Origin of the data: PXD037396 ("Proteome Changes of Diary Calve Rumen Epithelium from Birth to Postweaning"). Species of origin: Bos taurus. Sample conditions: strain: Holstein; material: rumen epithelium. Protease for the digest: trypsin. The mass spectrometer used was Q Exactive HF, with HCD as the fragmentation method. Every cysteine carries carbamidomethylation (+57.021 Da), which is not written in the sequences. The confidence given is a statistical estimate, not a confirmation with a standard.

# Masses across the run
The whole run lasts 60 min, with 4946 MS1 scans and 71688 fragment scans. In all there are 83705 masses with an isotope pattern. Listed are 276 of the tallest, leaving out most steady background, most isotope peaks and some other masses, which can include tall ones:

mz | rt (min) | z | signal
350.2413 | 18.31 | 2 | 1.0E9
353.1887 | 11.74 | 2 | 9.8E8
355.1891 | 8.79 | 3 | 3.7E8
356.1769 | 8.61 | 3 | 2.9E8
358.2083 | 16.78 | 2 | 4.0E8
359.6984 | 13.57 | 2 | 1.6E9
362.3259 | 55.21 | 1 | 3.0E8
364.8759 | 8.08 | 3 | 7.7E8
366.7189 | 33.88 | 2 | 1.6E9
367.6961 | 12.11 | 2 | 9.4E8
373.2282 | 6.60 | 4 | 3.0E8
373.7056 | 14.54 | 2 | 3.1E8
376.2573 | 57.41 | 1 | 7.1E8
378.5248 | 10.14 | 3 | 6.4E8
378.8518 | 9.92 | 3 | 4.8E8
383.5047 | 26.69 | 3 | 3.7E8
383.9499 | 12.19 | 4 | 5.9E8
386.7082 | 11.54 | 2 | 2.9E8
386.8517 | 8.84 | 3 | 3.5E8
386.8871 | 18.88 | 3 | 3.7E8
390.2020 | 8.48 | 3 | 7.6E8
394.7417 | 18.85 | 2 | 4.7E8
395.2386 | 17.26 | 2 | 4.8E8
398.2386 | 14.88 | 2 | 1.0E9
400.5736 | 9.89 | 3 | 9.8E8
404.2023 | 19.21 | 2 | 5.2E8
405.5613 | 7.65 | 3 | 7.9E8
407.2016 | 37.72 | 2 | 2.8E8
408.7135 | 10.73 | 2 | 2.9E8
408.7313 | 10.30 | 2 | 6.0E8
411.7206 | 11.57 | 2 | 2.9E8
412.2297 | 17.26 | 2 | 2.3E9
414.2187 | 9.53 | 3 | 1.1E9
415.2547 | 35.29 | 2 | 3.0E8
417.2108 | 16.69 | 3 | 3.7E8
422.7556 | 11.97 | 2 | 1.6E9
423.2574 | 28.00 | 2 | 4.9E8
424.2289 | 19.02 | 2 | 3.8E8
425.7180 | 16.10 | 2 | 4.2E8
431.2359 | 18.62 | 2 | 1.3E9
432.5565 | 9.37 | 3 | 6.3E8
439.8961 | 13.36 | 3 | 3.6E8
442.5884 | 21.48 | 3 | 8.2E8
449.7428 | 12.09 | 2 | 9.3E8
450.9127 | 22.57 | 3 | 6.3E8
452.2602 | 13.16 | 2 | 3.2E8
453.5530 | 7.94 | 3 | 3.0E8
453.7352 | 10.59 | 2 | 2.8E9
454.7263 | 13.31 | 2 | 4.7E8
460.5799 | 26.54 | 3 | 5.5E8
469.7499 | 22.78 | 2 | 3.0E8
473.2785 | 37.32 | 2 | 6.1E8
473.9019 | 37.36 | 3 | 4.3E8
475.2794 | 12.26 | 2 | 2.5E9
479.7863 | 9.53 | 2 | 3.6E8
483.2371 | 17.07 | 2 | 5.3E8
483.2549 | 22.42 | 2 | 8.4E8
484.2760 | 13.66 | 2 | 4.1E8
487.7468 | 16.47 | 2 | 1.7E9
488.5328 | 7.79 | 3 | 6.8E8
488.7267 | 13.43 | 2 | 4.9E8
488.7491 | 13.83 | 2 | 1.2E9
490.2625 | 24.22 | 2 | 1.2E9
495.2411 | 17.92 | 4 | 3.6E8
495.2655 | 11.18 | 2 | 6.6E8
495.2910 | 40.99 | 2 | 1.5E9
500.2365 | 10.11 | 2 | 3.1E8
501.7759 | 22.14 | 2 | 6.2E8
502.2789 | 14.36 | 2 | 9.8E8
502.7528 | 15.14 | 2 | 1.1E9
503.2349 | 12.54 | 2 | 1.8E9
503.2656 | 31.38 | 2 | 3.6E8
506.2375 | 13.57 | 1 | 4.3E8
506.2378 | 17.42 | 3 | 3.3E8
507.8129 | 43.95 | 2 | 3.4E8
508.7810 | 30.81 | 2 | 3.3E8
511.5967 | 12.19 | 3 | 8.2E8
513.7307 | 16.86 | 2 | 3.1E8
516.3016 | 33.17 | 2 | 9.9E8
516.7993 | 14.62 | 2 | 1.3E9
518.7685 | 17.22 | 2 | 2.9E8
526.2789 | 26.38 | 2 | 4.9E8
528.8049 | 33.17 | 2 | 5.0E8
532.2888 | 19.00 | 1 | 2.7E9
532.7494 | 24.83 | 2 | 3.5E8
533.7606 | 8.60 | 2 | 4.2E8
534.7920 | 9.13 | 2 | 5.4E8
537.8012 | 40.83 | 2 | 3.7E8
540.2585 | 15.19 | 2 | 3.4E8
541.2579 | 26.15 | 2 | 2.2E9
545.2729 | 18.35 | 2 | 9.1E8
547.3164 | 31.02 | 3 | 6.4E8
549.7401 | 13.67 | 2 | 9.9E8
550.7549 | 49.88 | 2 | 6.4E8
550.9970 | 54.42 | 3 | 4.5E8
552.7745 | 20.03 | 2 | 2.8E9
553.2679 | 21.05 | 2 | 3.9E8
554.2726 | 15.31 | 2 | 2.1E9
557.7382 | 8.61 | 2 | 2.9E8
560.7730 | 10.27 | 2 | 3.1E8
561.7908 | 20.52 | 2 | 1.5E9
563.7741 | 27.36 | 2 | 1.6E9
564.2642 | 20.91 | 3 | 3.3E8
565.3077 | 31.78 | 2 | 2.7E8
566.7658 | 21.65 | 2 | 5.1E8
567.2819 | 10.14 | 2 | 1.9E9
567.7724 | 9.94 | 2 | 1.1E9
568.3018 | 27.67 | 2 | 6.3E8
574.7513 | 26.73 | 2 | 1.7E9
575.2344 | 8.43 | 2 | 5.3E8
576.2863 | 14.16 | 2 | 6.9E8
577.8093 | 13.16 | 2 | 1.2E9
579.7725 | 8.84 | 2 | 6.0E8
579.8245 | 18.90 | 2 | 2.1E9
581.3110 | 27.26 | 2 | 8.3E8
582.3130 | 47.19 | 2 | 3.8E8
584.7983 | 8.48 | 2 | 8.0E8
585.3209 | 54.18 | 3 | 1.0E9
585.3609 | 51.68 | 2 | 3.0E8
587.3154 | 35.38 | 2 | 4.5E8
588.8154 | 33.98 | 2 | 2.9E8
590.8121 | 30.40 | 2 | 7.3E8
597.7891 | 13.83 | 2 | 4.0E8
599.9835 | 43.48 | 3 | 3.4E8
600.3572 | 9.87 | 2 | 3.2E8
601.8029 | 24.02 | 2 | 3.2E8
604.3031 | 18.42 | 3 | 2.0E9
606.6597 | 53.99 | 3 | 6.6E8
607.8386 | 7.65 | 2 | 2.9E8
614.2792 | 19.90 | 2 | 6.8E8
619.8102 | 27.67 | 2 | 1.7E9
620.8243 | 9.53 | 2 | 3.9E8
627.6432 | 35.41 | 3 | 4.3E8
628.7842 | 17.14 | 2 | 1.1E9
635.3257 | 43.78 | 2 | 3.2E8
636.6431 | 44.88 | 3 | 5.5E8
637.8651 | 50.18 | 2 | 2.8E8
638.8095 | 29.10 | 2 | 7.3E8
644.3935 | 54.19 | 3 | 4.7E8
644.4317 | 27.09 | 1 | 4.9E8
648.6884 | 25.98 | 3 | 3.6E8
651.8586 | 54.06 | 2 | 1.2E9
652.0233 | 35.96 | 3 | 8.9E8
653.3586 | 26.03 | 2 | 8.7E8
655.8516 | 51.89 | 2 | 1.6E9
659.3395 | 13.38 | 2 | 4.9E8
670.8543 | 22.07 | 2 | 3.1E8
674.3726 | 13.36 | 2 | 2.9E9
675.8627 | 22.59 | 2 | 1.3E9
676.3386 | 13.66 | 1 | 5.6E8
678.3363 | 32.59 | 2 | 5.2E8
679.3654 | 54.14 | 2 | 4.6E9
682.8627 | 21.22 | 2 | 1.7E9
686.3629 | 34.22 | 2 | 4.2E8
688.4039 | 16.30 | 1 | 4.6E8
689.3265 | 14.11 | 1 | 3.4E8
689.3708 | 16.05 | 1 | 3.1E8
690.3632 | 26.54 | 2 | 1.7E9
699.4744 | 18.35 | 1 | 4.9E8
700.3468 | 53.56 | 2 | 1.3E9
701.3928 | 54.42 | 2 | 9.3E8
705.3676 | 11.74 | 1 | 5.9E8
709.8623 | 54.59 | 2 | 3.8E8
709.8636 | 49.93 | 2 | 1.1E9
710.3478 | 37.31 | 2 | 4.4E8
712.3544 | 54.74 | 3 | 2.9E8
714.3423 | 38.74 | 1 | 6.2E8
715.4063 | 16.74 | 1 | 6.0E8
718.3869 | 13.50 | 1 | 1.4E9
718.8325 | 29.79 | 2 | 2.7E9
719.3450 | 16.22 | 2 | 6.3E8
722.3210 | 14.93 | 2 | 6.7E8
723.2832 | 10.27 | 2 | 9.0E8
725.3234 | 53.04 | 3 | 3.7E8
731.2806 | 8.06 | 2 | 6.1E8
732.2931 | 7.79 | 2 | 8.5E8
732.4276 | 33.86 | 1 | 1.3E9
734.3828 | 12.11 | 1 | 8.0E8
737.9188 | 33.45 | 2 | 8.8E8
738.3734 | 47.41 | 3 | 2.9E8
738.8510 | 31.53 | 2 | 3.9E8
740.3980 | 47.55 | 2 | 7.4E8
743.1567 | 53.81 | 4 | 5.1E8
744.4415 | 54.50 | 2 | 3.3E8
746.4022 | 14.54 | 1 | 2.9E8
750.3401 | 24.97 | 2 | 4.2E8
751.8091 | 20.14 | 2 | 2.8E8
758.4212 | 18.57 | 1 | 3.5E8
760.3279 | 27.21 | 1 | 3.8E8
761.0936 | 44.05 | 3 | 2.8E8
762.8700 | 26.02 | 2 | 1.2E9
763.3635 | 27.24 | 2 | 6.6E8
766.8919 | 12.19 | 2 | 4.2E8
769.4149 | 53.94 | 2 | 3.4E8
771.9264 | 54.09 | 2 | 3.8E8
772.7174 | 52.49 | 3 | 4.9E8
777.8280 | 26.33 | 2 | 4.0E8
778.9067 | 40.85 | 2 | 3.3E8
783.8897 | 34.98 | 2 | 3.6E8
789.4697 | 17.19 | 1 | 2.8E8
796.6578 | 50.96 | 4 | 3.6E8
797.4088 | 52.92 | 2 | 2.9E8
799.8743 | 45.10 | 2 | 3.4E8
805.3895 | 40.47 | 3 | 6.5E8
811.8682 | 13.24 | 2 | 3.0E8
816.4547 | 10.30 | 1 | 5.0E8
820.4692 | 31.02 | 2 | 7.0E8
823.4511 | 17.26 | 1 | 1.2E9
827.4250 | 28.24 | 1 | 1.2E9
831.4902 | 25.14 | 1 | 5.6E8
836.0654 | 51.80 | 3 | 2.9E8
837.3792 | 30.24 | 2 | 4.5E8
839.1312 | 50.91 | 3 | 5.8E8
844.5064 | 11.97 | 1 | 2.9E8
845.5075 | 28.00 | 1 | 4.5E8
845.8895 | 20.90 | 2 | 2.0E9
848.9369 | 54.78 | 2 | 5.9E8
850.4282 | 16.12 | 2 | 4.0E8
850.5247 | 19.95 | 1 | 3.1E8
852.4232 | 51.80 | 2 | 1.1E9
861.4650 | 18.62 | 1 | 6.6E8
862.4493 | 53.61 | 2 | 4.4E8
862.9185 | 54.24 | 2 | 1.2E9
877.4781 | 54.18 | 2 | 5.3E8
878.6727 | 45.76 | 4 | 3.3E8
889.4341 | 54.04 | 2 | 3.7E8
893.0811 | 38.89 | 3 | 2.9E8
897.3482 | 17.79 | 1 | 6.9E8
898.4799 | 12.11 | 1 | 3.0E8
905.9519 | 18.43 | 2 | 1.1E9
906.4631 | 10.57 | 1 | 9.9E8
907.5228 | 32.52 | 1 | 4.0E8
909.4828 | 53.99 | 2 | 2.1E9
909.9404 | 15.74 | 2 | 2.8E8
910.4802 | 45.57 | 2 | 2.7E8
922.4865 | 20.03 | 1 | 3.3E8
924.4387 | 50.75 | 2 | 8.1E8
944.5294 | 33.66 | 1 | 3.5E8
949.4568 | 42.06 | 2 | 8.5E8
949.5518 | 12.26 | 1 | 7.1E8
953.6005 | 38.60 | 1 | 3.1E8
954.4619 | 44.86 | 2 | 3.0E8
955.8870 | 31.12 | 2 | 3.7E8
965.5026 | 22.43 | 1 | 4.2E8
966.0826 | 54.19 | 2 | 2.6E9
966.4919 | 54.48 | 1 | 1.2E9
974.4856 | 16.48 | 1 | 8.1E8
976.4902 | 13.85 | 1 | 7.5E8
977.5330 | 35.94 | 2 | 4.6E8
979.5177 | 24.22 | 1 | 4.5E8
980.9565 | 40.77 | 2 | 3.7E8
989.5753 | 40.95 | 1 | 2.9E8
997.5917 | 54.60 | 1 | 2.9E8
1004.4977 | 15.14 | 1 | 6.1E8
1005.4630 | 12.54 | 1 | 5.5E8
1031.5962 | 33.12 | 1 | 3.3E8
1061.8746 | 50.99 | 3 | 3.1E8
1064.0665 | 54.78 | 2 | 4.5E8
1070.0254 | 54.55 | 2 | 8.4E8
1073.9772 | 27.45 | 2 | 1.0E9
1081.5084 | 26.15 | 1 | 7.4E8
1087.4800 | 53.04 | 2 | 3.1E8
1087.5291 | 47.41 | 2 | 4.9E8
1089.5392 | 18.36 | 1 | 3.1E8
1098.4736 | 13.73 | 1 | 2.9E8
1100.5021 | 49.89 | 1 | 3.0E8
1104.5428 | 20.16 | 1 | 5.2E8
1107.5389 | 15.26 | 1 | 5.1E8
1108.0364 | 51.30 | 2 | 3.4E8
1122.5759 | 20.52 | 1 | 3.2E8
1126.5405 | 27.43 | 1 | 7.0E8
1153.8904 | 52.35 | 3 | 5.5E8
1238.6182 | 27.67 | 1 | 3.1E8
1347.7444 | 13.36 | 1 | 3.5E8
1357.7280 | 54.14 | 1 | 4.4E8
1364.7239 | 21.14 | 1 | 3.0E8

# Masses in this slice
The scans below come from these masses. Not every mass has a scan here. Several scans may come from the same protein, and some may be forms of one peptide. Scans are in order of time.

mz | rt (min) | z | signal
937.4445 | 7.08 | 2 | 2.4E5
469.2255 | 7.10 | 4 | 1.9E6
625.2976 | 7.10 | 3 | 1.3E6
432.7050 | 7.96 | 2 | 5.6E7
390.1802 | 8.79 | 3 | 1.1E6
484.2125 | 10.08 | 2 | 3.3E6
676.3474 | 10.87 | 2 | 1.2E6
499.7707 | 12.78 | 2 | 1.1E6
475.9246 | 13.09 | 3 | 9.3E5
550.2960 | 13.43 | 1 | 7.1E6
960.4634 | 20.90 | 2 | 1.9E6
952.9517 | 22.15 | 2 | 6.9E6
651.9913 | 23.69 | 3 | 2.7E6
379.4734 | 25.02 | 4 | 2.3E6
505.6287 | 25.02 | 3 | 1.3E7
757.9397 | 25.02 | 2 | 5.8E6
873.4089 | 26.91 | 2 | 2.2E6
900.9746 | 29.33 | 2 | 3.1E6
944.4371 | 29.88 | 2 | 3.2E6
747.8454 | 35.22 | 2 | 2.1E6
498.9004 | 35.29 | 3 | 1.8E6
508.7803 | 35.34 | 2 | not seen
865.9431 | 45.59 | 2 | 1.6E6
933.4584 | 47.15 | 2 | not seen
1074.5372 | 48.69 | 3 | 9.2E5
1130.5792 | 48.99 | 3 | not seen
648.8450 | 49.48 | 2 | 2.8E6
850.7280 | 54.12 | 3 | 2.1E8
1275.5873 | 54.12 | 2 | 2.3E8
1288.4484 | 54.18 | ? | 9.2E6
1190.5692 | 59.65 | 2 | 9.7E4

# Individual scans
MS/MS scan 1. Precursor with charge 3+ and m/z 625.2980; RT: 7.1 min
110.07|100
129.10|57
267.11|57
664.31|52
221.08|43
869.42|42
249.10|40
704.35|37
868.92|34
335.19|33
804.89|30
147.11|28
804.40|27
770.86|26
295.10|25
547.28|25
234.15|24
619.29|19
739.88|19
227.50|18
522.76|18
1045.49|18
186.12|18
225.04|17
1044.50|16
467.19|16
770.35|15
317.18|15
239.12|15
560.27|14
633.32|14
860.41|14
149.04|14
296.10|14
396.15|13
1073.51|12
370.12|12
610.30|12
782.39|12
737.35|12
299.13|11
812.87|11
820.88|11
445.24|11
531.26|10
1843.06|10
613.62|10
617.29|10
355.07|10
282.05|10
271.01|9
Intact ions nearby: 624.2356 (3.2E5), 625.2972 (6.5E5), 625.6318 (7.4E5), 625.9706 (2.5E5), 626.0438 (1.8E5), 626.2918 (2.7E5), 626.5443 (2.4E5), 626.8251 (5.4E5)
Peak identities:
110.07 immonium H
129.10 y1-18
267.11 b2
664.31 b12(2+)
869.42 y16(2+) 13C
249.10 b2-18
704.35 y13(2+)
868.92 y16(2+)
335.19 y3
804.89 y15(2+) 13C
147.11 y1
804.40 y15(2+)
770.86 b14(2+) 13C
547.28 y5
234.15 y2
619.29 parent-18(3+)
739.88 y14(2+)
467.19 b4
770.35 b14(2+)
317.18 y3-18
239.12 a2
860.41 y16-17(2+)
396.15 b3
820.88 b15(2+)
Best candidate: HEEAPGHRPTTNPN(deam)TSK (firm, 98%)
From: Cysteine and glycine-rich protein 1 (CSRP1, Q3MHY1)

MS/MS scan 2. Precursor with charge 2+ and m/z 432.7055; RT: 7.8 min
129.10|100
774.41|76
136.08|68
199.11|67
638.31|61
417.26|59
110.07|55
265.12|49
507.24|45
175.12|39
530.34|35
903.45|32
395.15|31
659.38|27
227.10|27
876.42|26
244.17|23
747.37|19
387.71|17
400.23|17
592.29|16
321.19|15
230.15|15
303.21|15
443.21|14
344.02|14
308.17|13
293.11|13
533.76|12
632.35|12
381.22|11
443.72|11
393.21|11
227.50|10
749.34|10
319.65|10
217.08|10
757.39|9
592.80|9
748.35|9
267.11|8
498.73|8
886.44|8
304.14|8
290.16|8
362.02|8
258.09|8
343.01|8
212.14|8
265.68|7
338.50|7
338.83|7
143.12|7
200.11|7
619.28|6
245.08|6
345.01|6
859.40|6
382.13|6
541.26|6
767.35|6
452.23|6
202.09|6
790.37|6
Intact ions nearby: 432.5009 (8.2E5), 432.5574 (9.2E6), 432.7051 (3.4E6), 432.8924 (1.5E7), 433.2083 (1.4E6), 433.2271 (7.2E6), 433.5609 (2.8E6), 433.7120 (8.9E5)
Peak identities:
129.10 y1-18
199.11 a2
638.31 y5
110.07 immonium H
395.15 internal PCH
227.10 b2
244.17 y2
381.22 y3
749.34 y6-18
319.65 y5(2+)
541.26 y4
767.35 y6
Best candidate: PEPCHPK (fair, 80%)
From: Small proline-rich protein 3 (SPRR3, Q3ZBS5), if the peptide is right

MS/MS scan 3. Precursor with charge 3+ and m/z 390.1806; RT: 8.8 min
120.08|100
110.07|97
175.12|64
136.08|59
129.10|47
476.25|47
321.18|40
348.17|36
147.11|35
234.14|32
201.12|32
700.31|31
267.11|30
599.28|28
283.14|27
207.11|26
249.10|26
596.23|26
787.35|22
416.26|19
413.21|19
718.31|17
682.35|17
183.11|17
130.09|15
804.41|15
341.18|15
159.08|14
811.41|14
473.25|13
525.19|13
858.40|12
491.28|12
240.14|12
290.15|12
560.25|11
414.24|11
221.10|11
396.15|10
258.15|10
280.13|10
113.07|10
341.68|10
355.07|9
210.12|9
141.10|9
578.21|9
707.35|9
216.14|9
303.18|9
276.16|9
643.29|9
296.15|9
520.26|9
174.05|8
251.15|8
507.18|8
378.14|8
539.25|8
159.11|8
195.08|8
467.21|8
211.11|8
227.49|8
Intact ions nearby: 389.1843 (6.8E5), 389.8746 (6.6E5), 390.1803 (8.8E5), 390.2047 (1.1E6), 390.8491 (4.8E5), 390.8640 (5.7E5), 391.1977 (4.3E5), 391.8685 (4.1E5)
Peak identities:
120.08 immonium F
110.07 immonium H
136.08 immonium Y
129.10 y1-18
147.11 y1
700.31 y6
599.28 y5
283.14 a2
207.11 y3(2+)
787.35 y7
413.21 y3
130.09 y1-17
858.40 y8
258.15 y2-18
276.16 y2
Best candidate: FYASTGEHEK (firm, 99%)
From: Myoferlin (MYOF, F1N3I4)
Probable co-eluting peptide: EHEEAVSVDR, 3+, precursor 390.85. Ions: y1 175.12, b2 267.11, y2 290.15, b3 396.15, y4 476.25, b4 525.19, b5 596.23

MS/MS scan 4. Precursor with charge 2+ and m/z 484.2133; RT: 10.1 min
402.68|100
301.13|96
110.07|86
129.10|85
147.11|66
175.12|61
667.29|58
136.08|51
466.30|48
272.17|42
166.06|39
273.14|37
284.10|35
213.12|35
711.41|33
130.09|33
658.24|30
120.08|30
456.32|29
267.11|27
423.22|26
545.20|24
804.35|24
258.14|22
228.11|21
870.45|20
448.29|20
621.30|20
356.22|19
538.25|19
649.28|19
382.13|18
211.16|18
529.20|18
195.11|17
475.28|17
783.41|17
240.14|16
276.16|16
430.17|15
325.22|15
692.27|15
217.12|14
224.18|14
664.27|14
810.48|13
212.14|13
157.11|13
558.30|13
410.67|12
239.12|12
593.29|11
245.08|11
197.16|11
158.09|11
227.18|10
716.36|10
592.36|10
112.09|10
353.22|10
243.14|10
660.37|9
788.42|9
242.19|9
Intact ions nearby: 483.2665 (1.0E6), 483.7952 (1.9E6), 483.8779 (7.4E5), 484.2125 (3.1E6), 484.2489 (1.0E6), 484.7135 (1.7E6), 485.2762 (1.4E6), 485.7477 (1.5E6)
Peak identities:
402.68 y6(2+)
301.13 b2
110.07 immonium H
129.10 y1-18
147.11 y1
667.29 y5
136.08 immonium Y
273.14 a2
130.09 y1-17
120.08 immonium F
267.11 internal HE
423.22 y3
545.20 b4
804.35 y6
258.14 y2-18
538.25 y4
649.28 y5-18
382.13 internal HED
529.20 internal HEDF
276.16 y2
430.17 b3
692.27 b5
239.12 internal HE-28
245.08 internal ED
Best candidate: YHEDFEK (firm, 99%)
From: Nebulette (NEBL, A0ABI0P4X0)

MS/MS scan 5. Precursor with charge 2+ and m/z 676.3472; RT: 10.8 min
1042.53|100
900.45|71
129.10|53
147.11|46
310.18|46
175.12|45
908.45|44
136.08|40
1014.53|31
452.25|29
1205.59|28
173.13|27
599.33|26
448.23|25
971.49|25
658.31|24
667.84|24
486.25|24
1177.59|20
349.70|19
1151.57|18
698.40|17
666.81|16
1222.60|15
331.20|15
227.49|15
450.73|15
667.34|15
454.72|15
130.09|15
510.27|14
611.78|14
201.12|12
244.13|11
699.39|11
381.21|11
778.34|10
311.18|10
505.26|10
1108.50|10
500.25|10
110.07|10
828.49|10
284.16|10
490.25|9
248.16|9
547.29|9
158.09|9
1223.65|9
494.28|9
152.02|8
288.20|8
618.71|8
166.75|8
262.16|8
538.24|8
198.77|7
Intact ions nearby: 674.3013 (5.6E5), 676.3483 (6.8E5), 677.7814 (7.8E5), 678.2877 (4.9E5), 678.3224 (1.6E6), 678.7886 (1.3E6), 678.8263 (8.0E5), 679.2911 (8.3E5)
Peak identities:
1042.53 b10
900.45 b8
129.10 y1-18
147.11 y1
310.18 y2
136.08 immonium Y
1014.53 a10
452.25 y4
1205.59 b11
599.33 b5
971.49 b9
667.84 parent-17(2+)
486.25 b9(2+)
1177.59 y11-18
349.70 b6(2+)
698.40 b6
450.73 b8(2+)
667.34 parent-18(2+)
130.09 y1-17
381.21 y3
Best candidate: RNTQVVSDAAYK (firm, 99%)
From: Nebulette (NEBL, A0ABI0P4X0)

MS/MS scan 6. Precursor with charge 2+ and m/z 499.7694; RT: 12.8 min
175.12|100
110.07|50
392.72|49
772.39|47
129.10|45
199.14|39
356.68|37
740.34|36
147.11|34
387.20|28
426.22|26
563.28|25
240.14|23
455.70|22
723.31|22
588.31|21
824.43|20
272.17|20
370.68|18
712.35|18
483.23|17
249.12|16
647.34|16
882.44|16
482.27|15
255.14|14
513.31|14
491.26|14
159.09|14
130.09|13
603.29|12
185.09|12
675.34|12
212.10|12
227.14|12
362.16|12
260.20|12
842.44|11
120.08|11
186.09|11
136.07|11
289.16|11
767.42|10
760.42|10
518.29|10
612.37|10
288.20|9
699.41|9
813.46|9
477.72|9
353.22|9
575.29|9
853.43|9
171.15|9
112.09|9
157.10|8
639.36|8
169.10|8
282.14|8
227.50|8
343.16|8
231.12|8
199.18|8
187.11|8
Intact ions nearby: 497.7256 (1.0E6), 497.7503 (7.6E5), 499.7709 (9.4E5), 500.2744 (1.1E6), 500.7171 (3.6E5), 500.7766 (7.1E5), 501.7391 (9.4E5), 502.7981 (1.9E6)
Peak identities:
175.12 y1
824.43 b8
272.17 y2
255.14 y2-17
513.31 y4
491.26 parent-17(2+)
186.09 b2
699.41 y6
813.46 y7
112.09 immonium R-17
Best candidate: ANNSVLQPR (good, 95%)
From: Myocardin related transcription factor B (MRTFB, A0A3Q1MAN2)

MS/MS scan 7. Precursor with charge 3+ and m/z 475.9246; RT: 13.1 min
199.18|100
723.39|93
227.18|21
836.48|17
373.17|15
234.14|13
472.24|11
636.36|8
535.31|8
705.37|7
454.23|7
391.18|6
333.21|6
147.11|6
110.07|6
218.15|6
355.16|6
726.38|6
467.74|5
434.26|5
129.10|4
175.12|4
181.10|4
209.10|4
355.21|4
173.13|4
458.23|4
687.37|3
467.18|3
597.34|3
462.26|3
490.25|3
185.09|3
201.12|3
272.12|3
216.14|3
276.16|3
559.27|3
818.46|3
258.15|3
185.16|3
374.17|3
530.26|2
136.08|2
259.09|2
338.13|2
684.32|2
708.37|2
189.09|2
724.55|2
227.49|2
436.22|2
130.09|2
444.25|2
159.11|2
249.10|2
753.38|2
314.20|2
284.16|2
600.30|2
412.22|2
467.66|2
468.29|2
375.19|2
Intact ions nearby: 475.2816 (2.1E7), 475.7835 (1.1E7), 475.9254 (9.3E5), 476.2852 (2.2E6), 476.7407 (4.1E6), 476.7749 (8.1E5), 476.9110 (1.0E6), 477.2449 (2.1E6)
Peak identities:
199.18 a2
227.18 b2
110.07 immonium H
467.74 y8(2+)
175.12 y1
530.26 y4
684.32 y6
600.30 y10(2+)
Best candidate: ILHQHLGPPEER (good, 90%)
From: Myoferlin (MYOF, F1N3I4)
Probable co-eluting peptide: IISTTTVSK, 2+, precursor 475.28. Ions: y1 147.11, y2 234.14, b3 314.20, y3 333.21, y4 434.26, y5 535.31, y6 636.36, y7 723.39, y8 836.48

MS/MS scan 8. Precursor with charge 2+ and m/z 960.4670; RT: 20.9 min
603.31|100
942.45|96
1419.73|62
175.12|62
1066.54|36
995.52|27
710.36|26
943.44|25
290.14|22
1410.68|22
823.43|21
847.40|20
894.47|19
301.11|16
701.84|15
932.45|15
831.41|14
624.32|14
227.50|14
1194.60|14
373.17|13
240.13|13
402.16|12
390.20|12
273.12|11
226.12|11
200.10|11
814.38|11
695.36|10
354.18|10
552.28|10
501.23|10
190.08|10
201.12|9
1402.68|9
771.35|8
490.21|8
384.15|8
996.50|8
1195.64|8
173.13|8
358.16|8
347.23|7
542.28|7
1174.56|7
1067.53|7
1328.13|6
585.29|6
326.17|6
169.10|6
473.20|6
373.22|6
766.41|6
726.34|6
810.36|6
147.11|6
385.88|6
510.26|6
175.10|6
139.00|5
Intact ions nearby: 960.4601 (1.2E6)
Peak identities:
1419.73 y15
1066.54 y12
995.52 y11
710.36 y15(2+)
823.43 y9
894.47 y10
301.11 internal N(deam)GQ
701.84 y15-17(2+)
624.32 y6
1194.60 y13
373.17 b4
273.12 internal ASGG
200.10 internal AGA
695.36 y7
354.18 internal QPQ
501.23 b5
201.12 b2
1402.68 y15-17
173.13 a2
766.41 y8
726.34 b7
147.11 y1
Best candidate: VTN(deam)GQPQQATAGAASGGYIK (good, 85%)
From: Synaptosomal-associated protein (SNAP23, A0ABZ3NNG4)

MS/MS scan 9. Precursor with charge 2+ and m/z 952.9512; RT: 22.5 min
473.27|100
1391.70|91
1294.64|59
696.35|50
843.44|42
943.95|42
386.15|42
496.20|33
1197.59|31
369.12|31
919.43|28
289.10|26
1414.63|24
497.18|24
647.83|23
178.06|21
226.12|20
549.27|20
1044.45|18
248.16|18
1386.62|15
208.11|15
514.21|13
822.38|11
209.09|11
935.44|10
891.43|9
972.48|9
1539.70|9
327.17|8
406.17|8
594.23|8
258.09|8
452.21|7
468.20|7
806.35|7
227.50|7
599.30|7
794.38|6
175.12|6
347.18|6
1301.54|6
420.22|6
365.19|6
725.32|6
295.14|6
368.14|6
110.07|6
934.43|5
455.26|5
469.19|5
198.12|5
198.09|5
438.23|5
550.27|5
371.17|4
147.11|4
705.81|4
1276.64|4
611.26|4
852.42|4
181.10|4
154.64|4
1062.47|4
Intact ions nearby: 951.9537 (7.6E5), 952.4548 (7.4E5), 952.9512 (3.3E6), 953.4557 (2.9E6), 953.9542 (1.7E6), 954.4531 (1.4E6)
Peak identities:
473.27 y4
1391.70 y12
1294.64 y11
696.35 y12(2+)
843.44 y7
943.95 parent-18(2+)
386.15 b3
496.20 b4-18
1197.59 y10
369.12 b3-17
289.10 internal CQ
1414.63 b12-18
497.18 b4-17
647.83 y11(2+)
226.12 b2
1044.45 b9-18
248.16 y2
208.11 b2-18
514.21 b4
209.09 b2-17
972.48 y8
327.17 internal PQT
594.23 b5-17
258.09 internal PC
452.21 internal PPQE
599.30 y10(2+)
1301.54 b11-18
420.22 internal QPPP
368.14 b3-18
455.26 y4-18
198.12 a2
371.17 internal PCI
147.11 y1
1276.64 y11-18
611.26 b5
1062.47 b9
Best candidate: QPCQPPPQEPCIPQTK (firm, 99%)
From: Small proline-rich protein 3 (SPRR3, Q3ZBS5)

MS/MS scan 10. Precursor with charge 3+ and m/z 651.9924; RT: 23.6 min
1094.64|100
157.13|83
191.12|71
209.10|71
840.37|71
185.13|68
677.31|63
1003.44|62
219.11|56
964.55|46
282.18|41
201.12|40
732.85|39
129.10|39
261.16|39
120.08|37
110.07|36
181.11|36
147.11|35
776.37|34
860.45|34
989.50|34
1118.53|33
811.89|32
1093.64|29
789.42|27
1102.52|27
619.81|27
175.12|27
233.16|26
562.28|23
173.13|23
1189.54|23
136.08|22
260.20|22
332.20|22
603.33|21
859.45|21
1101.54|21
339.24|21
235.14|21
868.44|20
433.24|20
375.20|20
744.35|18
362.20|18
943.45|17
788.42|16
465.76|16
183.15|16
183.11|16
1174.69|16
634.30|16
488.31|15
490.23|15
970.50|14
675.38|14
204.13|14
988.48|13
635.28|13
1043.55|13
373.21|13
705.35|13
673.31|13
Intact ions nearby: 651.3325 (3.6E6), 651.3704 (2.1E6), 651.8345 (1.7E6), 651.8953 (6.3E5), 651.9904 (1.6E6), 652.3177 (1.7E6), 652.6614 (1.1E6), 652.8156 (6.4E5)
Peak identities:
191.12 a2
219.11 b2
732.85 y13(2+)
129.10 y1-18
120.08 immonium F
110.07 immonium H
147.11 y1
776.37 y14(2+)
811.89 y15(2+)
619.81 y11(2+)
332.20 b3
1101.54 y10
868.44 y16(2+)
375.20 y4
490.23 y5
970.50 y9
204.13 y2
Best candidate: AFLASPEHMNRPIN(deam)GNGK (good, 90%); AFLASPEHMNRPINGN(deam)GK (speculative, 10%)
From: Glutathione S-transferase P (GSTP1, P28801)

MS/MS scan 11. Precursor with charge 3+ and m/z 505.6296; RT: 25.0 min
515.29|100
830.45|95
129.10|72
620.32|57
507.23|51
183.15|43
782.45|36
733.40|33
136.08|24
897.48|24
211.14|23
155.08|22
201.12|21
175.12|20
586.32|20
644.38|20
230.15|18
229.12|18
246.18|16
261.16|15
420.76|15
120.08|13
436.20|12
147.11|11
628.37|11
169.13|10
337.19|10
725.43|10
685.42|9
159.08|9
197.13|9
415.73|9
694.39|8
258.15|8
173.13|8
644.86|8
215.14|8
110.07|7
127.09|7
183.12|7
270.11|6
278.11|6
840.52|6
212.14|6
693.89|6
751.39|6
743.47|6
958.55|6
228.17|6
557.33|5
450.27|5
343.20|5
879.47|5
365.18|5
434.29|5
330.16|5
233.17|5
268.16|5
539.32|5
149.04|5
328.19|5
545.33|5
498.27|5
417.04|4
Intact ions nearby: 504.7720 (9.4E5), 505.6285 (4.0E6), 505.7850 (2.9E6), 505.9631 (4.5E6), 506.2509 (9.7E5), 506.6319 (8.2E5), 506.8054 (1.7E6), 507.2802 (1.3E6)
Peak identities:
830.45 y7
620.32 y5
507.23 y4
733.40 y6
211.14 b2-17
175.12 y1
436.20 y3
685.42 b6
415.73 y7(2+)
693.89 y12(2+)
958.55 y8
228.17 b2
557.33 b5
343.20 b3
330.16 internal DLT
539.32 b5-18
328.19 internal VDL
Best candidate: KVDLTKPLIATCR (firm, 99%)
From: Thiosulfate sulfurtransferase (TST, P00586)

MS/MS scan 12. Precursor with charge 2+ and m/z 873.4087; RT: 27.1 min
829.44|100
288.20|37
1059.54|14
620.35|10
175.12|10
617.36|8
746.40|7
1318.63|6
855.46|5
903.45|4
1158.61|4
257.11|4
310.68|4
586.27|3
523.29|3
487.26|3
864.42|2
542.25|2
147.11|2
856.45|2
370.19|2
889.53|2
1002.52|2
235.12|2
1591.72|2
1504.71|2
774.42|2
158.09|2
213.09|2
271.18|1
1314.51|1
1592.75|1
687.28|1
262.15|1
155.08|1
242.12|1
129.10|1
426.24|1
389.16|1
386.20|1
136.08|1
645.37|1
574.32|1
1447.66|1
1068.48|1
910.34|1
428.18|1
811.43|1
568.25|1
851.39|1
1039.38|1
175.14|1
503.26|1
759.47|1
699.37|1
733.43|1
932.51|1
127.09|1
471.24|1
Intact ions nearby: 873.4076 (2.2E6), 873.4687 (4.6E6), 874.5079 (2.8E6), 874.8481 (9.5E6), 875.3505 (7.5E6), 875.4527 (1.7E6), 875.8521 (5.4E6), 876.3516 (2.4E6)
Peak identities:
288.20 y2
1059.54 y10
175.12 y1
1318.63 y12
903.45 y8
1158.61 y11
864.42 parent-18(2+)
1002.52 y9
1591.72 y15
1504.71 y14
774.42 y7
158.09 y1-17
271.18 y2-17
687.28 b7
155.08 b2
242.12 b3
645.37 y6
1447.66 y13
428.18 b5
127.09 a2
Best candidate: GPSGECVGVEEQASALR (firm, 99%)
From: Protein 4.1 (EPB41, A0A3Q1LTG0)

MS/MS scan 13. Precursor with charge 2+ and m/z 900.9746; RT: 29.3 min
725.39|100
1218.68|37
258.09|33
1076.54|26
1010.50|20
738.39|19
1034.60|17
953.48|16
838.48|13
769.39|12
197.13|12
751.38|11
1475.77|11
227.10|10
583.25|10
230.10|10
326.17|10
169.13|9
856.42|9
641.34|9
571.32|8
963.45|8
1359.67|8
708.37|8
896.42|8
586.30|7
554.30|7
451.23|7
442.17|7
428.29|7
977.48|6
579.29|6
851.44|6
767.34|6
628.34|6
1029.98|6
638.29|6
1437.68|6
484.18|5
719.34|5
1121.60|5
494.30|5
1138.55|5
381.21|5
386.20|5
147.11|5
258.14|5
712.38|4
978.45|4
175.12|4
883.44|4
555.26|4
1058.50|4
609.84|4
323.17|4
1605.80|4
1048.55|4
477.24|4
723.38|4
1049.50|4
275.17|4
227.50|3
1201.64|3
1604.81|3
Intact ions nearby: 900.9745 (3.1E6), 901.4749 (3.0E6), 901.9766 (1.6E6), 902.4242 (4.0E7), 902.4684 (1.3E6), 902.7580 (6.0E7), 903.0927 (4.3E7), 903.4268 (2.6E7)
Peak identities:
725.39 y7
1218.68 y12
258.09 internal PC
1076.54 b10
738.39 y14(2+)
1034.60 y10
838.48 y8
197.13 b2
1475.77 y14
227.10 internal PE
583.25 b5
230.10 internal PC-28
326.17 b3
169.13 a2
571.32 y5
963.45 b9
708.37 y7-17
554.30 y5-17
451.23 internal PGPAQ
579.29 internal PGPAQQ
851.44 y16(2+)
767.34 b7
628.34 y6
638.29 internal PCPSPV
484.18 internal PEPC
494.30 internal PSPVI
381.21 internal PSPV
386.20 y3-17
147.11 y1
258.14 y2-17
555.26 a5
609.84 y12(2+)
1048.55 a10
275.17 y2
1604.81 y15
Best candidate: VPEPCPSPVIPGPAQQK (firm, 99%)
From: Small proline-rich protein 3 (SPRR3, Q3ZBS5)

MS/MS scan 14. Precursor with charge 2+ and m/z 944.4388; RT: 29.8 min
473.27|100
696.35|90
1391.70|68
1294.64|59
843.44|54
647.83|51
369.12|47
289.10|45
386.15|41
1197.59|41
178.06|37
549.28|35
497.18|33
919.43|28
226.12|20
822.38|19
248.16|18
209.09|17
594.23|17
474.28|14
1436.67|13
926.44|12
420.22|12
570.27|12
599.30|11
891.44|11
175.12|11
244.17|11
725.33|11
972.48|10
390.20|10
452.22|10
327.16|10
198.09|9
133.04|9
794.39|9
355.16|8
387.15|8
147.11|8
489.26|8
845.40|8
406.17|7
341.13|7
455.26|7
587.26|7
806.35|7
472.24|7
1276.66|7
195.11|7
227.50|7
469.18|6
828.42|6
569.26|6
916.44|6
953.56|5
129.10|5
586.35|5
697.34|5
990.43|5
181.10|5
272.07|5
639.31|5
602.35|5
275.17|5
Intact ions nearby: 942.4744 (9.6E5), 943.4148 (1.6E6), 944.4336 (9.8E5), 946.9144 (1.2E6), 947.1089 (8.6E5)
Against scan 9, this peptide measures about 17.02 Da lighter. The peaks in common include scan 9's y7, y8, y10, y10(2+), y11, y11(2+), y12 and y12(2+). Moved by the same mass: that scan's b2 to 209.09, b3 to 369.12, b4 to 497.18, b5 to 594.23.
Peak identities:
473.27 y4
696.35 y12(2+)
1391.70 y12
1294.64 y11
843.44 y7
647.83 y11(2+)
369.12 b3
289.10 internal CQ
386.15 internal PCQ
1197.59 y10
497.18 b4
226.12 internal QP
248.16 y2
209.09 b2
594.23 b5
420.22 internal QPPP
599.30 y10(2+)
725.33 internal PQEPCI
972.48 y8
452.22 internal PPQE
327.16 internal PQT
133.04 immonium C(cam)
147.11 y1
341.13 a3
455.26 y4-18
195.11 internal PP
469.18 a4
129.10 y1-18
586.35 y5
181.10 a2
639.31 y11-17(2+)
Best candidate: (pyro)-QPCQPPPQEPCIPQTK (firm, 99%)
From: Small proline-rich protein 3 (SPRR3, Q3ZBS5)

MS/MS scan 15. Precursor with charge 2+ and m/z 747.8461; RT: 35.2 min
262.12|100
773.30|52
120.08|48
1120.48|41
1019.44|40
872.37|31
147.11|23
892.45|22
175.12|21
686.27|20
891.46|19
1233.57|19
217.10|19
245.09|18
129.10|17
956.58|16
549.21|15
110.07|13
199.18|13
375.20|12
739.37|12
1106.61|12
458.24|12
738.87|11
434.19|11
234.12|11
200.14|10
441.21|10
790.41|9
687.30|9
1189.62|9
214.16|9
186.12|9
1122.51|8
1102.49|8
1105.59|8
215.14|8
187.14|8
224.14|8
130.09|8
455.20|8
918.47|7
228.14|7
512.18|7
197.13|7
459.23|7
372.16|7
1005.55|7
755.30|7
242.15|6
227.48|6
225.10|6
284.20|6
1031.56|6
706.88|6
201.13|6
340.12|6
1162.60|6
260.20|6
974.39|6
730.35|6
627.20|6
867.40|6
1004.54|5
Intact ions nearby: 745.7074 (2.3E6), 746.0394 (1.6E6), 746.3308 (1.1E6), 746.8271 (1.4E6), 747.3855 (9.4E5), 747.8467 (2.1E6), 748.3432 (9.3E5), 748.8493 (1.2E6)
Peak identities:
262.12 b2
773.30 y7
120.08 immonium F
1120.48 y10
1019.44 y9
872.37 y8
147.11 y1
686.27 y6
1233.57 b11
245.09 b2-17
129.10 y1-18
549.21 y5
110.07 immonium H
375.20 b3
458.24 b4-18
434.19 y4
234.12 a2
200.14 internal NL-28
1102.49 y10-18
215.14 internal LT
187.14 internal LT-28
130.09 y1-17
228.14 internal NL
197.13 internal LT-18
459.23 b4-17
755.30 y7-18
225.10 internal SH
340.12 internal SHD
Best candidate: FNLTFVSHDGDDK (firm, 99%)
From: Threonine--tRNA ligase 1, cytoplasmic (TARS1, Q3ZBV8)

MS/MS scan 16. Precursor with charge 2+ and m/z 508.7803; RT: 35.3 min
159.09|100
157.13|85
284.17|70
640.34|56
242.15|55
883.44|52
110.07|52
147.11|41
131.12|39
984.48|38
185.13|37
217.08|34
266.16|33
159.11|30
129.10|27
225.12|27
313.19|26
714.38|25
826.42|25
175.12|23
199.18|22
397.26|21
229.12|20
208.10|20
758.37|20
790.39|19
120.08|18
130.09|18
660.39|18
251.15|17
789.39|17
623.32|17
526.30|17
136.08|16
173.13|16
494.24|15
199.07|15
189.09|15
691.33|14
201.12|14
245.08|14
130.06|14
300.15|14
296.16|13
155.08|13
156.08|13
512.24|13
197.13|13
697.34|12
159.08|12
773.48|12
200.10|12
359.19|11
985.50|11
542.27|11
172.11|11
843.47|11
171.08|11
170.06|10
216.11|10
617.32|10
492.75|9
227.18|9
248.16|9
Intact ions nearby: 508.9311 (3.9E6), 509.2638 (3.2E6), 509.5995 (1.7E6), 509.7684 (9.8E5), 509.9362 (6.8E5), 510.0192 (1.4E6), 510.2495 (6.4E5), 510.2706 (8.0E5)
Peak identities:
147.11 y1
129.10 y1-18
229.12 b2
130.09 y1-17
660.39 y6
201.12 a2
Best candidate: LDQTVAELK (speculative, 30%)
From: Tubulin-specific chaperone cofactor E-like protein (TBCEL, F1MCE2), if the peptide is right
Probable co-eluting peptide: LQALDTGWNELHK, 3+, precursor 508.93. Ions: b2 242.15, y2 284.17, b3 313.19, y3 397.26, y4 526.30, y5 640.34, y6 826.42, y7 883.44

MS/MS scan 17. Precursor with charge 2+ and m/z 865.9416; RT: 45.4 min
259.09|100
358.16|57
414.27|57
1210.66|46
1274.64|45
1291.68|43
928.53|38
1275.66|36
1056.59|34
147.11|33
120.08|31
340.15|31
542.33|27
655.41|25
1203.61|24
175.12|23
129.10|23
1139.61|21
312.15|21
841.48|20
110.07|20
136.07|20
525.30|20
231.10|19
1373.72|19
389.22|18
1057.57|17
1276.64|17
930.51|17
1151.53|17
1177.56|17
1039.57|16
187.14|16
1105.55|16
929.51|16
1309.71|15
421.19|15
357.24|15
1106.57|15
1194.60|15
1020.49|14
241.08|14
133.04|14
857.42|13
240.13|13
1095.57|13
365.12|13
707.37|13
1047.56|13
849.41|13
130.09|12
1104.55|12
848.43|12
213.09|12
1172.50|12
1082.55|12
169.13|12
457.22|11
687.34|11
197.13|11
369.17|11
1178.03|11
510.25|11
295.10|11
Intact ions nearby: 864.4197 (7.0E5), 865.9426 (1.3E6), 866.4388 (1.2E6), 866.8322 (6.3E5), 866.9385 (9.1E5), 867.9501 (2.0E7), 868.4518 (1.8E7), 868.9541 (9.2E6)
Peak identities:
259.09 b2
358.16 b3
414.27 y4
1210.66 y11-64
1274.64 y11
928.53 y8
1056.59 y9
147.11 y1
340.15 b3-18
542.33 y5
655.41 y6
1203.61 y10
129.10 y1-18
1139.61 y10-64
841.48 y7
525.30 y5-17
231.10 a2
1373.72 y12
1039.57 y9-17
357.24 y3
241.08 b2-18
857.42 parent-17(2+)
130.09 y1-17
510.25 b5-18
Best candidate: EEVVAM(ox)QSWLQGPLK (firm, 99%)
From: Glutathione S-transferase P (GSTP1, P28801)

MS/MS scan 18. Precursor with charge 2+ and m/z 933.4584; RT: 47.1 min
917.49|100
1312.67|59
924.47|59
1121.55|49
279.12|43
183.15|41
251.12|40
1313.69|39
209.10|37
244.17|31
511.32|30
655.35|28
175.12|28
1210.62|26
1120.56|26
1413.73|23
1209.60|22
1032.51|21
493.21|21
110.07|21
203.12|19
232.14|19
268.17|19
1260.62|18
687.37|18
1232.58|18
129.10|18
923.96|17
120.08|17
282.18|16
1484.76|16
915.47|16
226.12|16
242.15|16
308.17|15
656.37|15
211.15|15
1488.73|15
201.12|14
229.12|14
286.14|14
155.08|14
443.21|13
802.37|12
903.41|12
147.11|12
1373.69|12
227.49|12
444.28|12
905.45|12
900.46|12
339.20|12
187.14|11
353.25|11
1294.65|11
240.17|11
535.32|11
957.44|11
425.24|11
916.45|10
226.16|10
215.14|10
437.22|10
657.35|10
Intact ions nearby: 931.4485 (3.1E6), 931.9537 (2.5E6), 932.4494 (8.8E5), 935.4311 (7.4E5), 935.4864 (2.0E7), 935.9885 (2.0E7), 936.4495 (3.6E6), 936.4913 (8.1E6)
Peak identities:
917.49 y8
279.12 b2
251.12 a2
1032.51 y9
493.21 b4
1260.62 y11
129.10 y1-18
120.08 immonium F
1488.73 y13
443.21 internal VDID
147.11 y1
1373.69 y12
900.46 y8-17
Best candidate: FMVDIDLDPGCTLNKK (good, 90%)
From: Threonine--tRNA ligase 1, cytoplasmic (TARS1, Q3ZBV8)

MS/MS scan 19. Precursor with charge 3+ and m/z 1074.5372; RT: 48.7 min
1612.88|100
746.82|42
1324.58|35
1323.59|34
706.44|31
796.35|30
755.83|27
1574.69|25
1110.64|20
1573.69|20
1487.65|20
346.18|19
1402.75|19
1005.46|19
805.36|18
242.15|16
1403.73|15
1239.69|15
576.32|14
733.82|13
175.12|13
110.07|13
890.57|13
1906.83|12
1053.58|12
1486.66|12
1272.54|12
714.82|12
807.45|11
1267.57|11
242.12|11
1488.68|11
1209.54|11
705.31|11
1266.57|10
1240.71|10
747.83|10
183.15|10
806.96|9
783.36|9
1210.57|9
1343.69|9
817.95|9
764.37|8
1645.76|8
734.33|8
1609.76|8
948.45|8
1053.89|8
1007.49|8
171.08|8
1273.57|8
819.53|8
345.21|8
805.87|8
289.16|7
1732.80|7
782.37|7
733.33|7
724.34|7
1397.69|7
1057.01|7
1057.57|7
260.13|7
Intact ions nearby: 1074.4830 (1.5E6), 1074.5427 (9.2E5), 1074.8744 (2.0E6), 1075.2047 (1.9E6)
Peak identities:
1612.88 y14
746.82 b15-18(2+)
706.44 y6
796.35 b16-18(2+)
755.83 b15(2+)
1110.64 y10
1402.75 y12
805.36 b16(2+)
1239.69 y11
175.12 y1
110.07 immonium H
890.57 y8
1272.54 b13
807.45 y14(2+) 13C
242.12 b3-18
705.31 b14(2+)
806.96 y14(2+)
734.33 b7
819.53 y7
345.21 y6-17(2+)
260.13 b3
Best candidate: TTGIVM(ox)DSGDGVTHTVPIYEGYALPHAILR, carrying a sodium ion in place of a proton (+21.982 Da) at an undetermined site (tentative, 40%)
From: Actin, cytoplasmic 2 (ACTG1, P63258) (or a close relative), if the peptide is right

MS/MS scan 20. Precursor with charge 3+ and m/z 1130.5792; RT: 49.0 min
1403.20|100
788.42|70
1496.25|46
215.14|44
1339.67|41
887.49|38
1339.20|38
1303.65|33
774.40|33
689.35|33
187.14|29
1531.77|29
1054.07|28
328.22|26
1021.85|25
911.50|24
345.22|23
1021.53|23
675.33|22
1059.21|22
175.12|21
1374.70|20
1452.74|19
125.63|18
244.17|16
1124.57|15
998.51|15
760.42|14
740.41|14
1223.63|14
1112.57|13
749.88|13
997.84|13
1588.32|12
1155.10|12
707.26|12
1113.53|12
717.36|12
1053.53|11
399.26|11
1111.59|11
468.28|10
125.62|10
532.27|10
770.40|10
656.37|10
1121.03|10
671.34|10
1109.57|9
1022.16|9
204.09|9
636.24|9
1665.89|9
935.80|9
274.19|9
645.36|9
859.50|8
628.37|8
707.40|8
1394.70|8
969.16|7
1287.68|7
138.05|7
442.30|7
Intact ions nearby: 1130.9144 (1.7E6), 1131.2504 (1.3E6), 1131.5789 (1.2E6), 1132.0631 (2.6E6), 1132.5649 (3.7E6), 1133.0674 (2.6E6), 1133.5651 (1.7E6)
Peak identities:
1403.20 y27(2+)
1496.25 y29(2+)
215.14 b2
1303.65 y24(2+)
187.14 a2
1531.77 y30(2+)
1054.07 y20(2+)
328.22 b3
911.50 y17(2+)
345.22 y3
1059.21 y31(3+)
175.12 y1
1374.70 y26(2+)
1452.74 y28(2+)
1124.57 parent-18(3+)
1223.63 y23(2+)
1588.32 y31(2+)
1155.10 y22(2+)
399.26 b4
1111.59 y21(2+)
468.28 b5-18
532.27 b11-18(2+)
656.37 y6
1109.57 b22(2+)
1665.89 y16
1394.70 y27-17(2+)
Best candidate: TLLASVGAACHSDLGDRPSPVLLSCGVPVDVAR (firm, 99%)
From: Selenocysteine lyase (SCLY, A2VDS1)

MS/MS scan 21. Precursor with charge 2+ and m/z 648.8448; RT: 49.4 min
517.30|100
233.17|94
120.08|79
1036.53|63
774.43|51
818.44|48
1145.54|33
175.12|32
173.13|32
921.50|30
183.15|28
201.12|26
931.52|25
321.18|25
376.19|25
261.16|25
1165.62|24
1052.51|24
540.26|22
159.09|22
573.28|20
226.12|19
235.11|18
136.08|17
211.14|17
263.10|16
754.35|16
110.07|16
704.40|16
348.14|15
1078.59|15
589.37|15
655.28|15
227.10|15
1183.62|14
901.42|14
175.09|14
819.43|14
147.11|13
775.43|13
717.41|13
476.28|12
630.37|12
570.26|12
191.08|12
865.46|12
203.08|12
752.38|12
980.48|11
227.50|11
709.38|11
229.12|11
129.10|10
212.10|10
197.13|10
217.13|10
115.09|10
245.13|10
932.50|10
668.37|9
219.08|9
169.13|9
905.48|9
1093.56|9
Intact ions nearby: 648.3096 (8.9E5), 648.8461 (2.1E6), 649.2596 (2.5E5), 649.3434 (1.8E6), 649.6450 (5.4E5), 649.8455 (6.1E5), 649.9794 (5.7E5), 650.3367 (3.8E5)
Peak identities:
517.30 y5
233.17 a2
120.08 immonium F
1036.53 y10
774.43 y8
921.50 y9
321.18 y3
376.19 b3
261.16 b2
147.11 y1
717.41 y7
630.37 y6
129.10 y1-18
Best candidate: IFDFGSLPVSSK (firm, 99%)
From: Protein 4.1 (EPB41, A0A3Q1LTG0)

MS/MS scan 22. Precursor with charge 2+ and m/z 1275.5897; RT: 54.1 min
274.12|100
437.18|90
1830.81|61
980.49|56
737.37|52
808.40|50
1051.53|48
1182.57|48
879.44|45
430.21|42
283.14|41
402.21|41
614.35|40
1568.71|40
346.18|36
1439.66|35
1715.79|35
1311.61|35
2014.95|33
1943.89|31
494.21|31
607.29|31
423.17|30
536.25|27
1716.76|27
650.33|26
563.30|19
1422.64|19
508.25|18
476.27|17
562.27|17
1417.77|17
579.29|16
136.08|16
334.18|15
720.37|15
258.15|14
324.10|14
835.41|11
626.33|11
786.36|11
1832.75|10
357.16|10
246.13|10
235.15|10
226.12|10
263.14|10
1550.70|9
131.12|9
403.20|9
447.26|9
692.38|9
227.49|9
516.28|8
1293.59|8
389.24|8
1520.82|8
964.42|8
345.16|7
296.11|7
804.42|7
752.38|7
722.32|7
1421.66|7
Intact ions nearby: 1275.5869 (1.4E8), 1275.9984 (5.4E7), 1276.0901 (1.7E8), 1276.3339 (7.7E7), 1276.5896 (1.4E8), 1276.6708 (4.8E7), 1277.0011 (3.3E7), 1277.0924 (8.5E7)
Peak identities:
274.12 b2
437.18 b3
1830.81 y17
980.49 y10
737.37 y7
808.40 y8
1051.53 y11
1182.57 y12
879.44 y9
1568.71 y15
1439.66 y14
1715.79 y16
1311.61 y13
1943.89 y18
494.21 internal CYVA
607.29 b5
423.17 internal CYV
536.25 b4
650.33 y6
563.30 y5
1422.64 y14-17
476.27 y4
579.29 a5
136.08 immonium Y
334.18 internal YVA
720.37 b6
258.15 y2-18
324.10 internal CY
835.41 b7
246.13 a2
235.15 internal YV-28
263.14 internal YV
1550.70 y15-18
447.26 internal YVAL
692.38 a6
1293.59 y13-18
389.24 y3
296.11 internal CY-28
1421.66 y14-18
Best candidate: LCYVALDFEQEMATAASSSSLEK (firm, 99%)
From: Actin, cytoplasmic 2 (ACTG1, P63258) (or a close relative)

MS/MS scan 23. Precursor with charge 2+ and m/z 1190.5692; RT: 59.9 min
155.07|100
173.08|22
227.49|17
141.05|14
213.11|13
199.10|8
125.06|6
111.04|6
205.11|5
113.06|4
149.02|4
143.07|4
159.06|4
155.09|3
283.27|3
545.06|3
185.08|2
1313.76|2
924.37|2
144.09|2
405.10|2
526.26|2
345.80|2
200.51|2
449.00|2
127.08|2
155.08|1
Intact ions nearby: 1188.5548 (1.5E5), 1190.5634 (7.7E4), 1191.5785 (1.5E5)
Peak identities: -
Best candidate: no reliable match

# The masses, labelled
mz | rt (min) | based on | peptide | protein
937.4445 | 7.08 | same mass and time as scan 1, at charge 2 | HEEAPGHRPTTNPN(deam)TSK | CSRP1
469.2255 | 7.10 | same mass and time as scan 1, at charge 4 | HEEAPGHRPTTNPN(deam)TSK | CSRP1
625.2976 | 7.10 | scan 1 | HEEAPGHRPTTNPN(deam)TSK | CSRP1
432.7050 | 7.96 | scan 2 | PEPCHPK (uncertain) | SPRR3, if the peptide is right
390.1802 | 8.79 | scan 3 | FYASTGEHEK | MYOF
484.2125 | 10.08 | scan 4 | YHEDFEK | NEBL
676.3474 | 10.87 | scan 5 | RNTQVVSDAAYK | NEBL
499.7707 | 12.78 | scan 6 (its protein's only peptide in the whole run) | ANNSVLQPR | MRTFB (rests on one peptide)
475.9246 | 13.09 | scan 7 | ILHQHLGPPEER | MYOF
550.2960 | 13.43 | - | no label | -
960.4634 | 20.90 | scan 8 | VTN(deam)GQPQQATAGAASGGYIK | SNAP23
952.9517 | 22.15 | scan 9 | QPCQPPPQEPCIPQTK | SPRR3
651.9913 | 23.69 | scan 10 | AFLASPEHMNRPIN(deam)GNGK (site uncertain) | GSTP1
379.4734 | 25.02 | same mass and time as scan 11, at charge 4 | KVDLTKPLIATCR | TST
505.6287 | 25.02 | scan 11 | KVDLTKPLIATCR | TST
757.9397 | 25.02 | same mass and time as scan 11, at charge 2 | KVDLTKPLIATCR | TST
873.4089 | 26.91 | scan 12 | GPSGECVGVEEQASALR | EPB41
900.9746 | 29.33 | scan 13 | VPEPCPSPVIPGPAQQK | SPRR3
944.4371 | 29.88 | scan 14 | (pyro)-QPCQPPPQEPCIPQTK | SPRR3
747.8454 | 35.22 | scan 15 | FNLTFVSHDGDDK | TARS1
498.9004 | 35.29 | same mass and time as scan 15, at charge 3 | FNLTFVSHDGDDK | TARS1
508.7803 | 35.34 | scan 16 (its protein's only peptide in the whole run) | LDQTVAELK (only a guess) | TBCEL, if the peptide is right (rests on one peptide)
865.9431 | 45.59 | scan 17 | EEVVAM(ox)QSWLQGPLK | GSTP1
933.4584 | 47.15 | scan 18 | FMVDIDLDPGCTLNKK | TARS1
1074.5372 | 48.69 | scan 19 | TTGIVM(ox)DSGDGVTHTVPIYEGYALPHAILR with a sodium ion in place of a proton (+21.982 Da); the site is not settled (only a guess) | ACTG1 (or a close relative), if the peptide is right
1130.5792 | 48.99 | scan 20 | TLLASVGAACHSDLGDRPSPVLLSCGVPVDVAR | SCLY
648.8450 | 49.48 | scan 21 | IFDFGSLPVSSK | EPB41
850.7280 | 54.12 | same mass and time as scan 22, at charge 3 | LCYVALDFEQEMATAASSSSLEK | ACTG1 (or a close relative)
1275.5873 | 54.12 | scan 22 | LCYVALDFEQEMATAASSSSLEK | ACTG1 (or a close relative)
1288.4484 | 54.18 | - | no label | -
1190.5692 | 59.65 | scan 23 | no label | -

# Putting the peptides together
- Scans 3 and 7: 2 peptides of Myoferlin (MYOF, F1N3I4). These scans cover residues 1438-1447 and 1699-1710 of its 2045 residues.
- Scans 4 and 5: 2 peptides of Nebulette (NEBL, A0ABI0P4X0). These scans cover residues 122-128 and 148-159 of its 270 residues.
- Scans 9, 13 and 14: 2 peptides of Small proline-rich protein 3 (SPRR3, Q3ZBS5). These scans cover residues 23-38 and 117-133 of its 137 residues. Scan 2 may belong here too.
- Scans 10 and 17: 2 peptides of Glutathione S-transferase P (GSTP1, P28801). These scans cover residues 31-45 and 192-209 of its 210 residues.
- Scans 12 and 21: 2 peptides of Protein 4.1 (EPB41, A0A3Q1LTG0). These scans cover residues 739-750 and 771-787 of its 977 residues.
- Scans 15 and 18: 2 peptides of Threonine--tRNA ligase 1, cytoplasmic (TARS1, Q3ZBV8). These scans cover residues 571-583 and 646-661 of its 723 residues.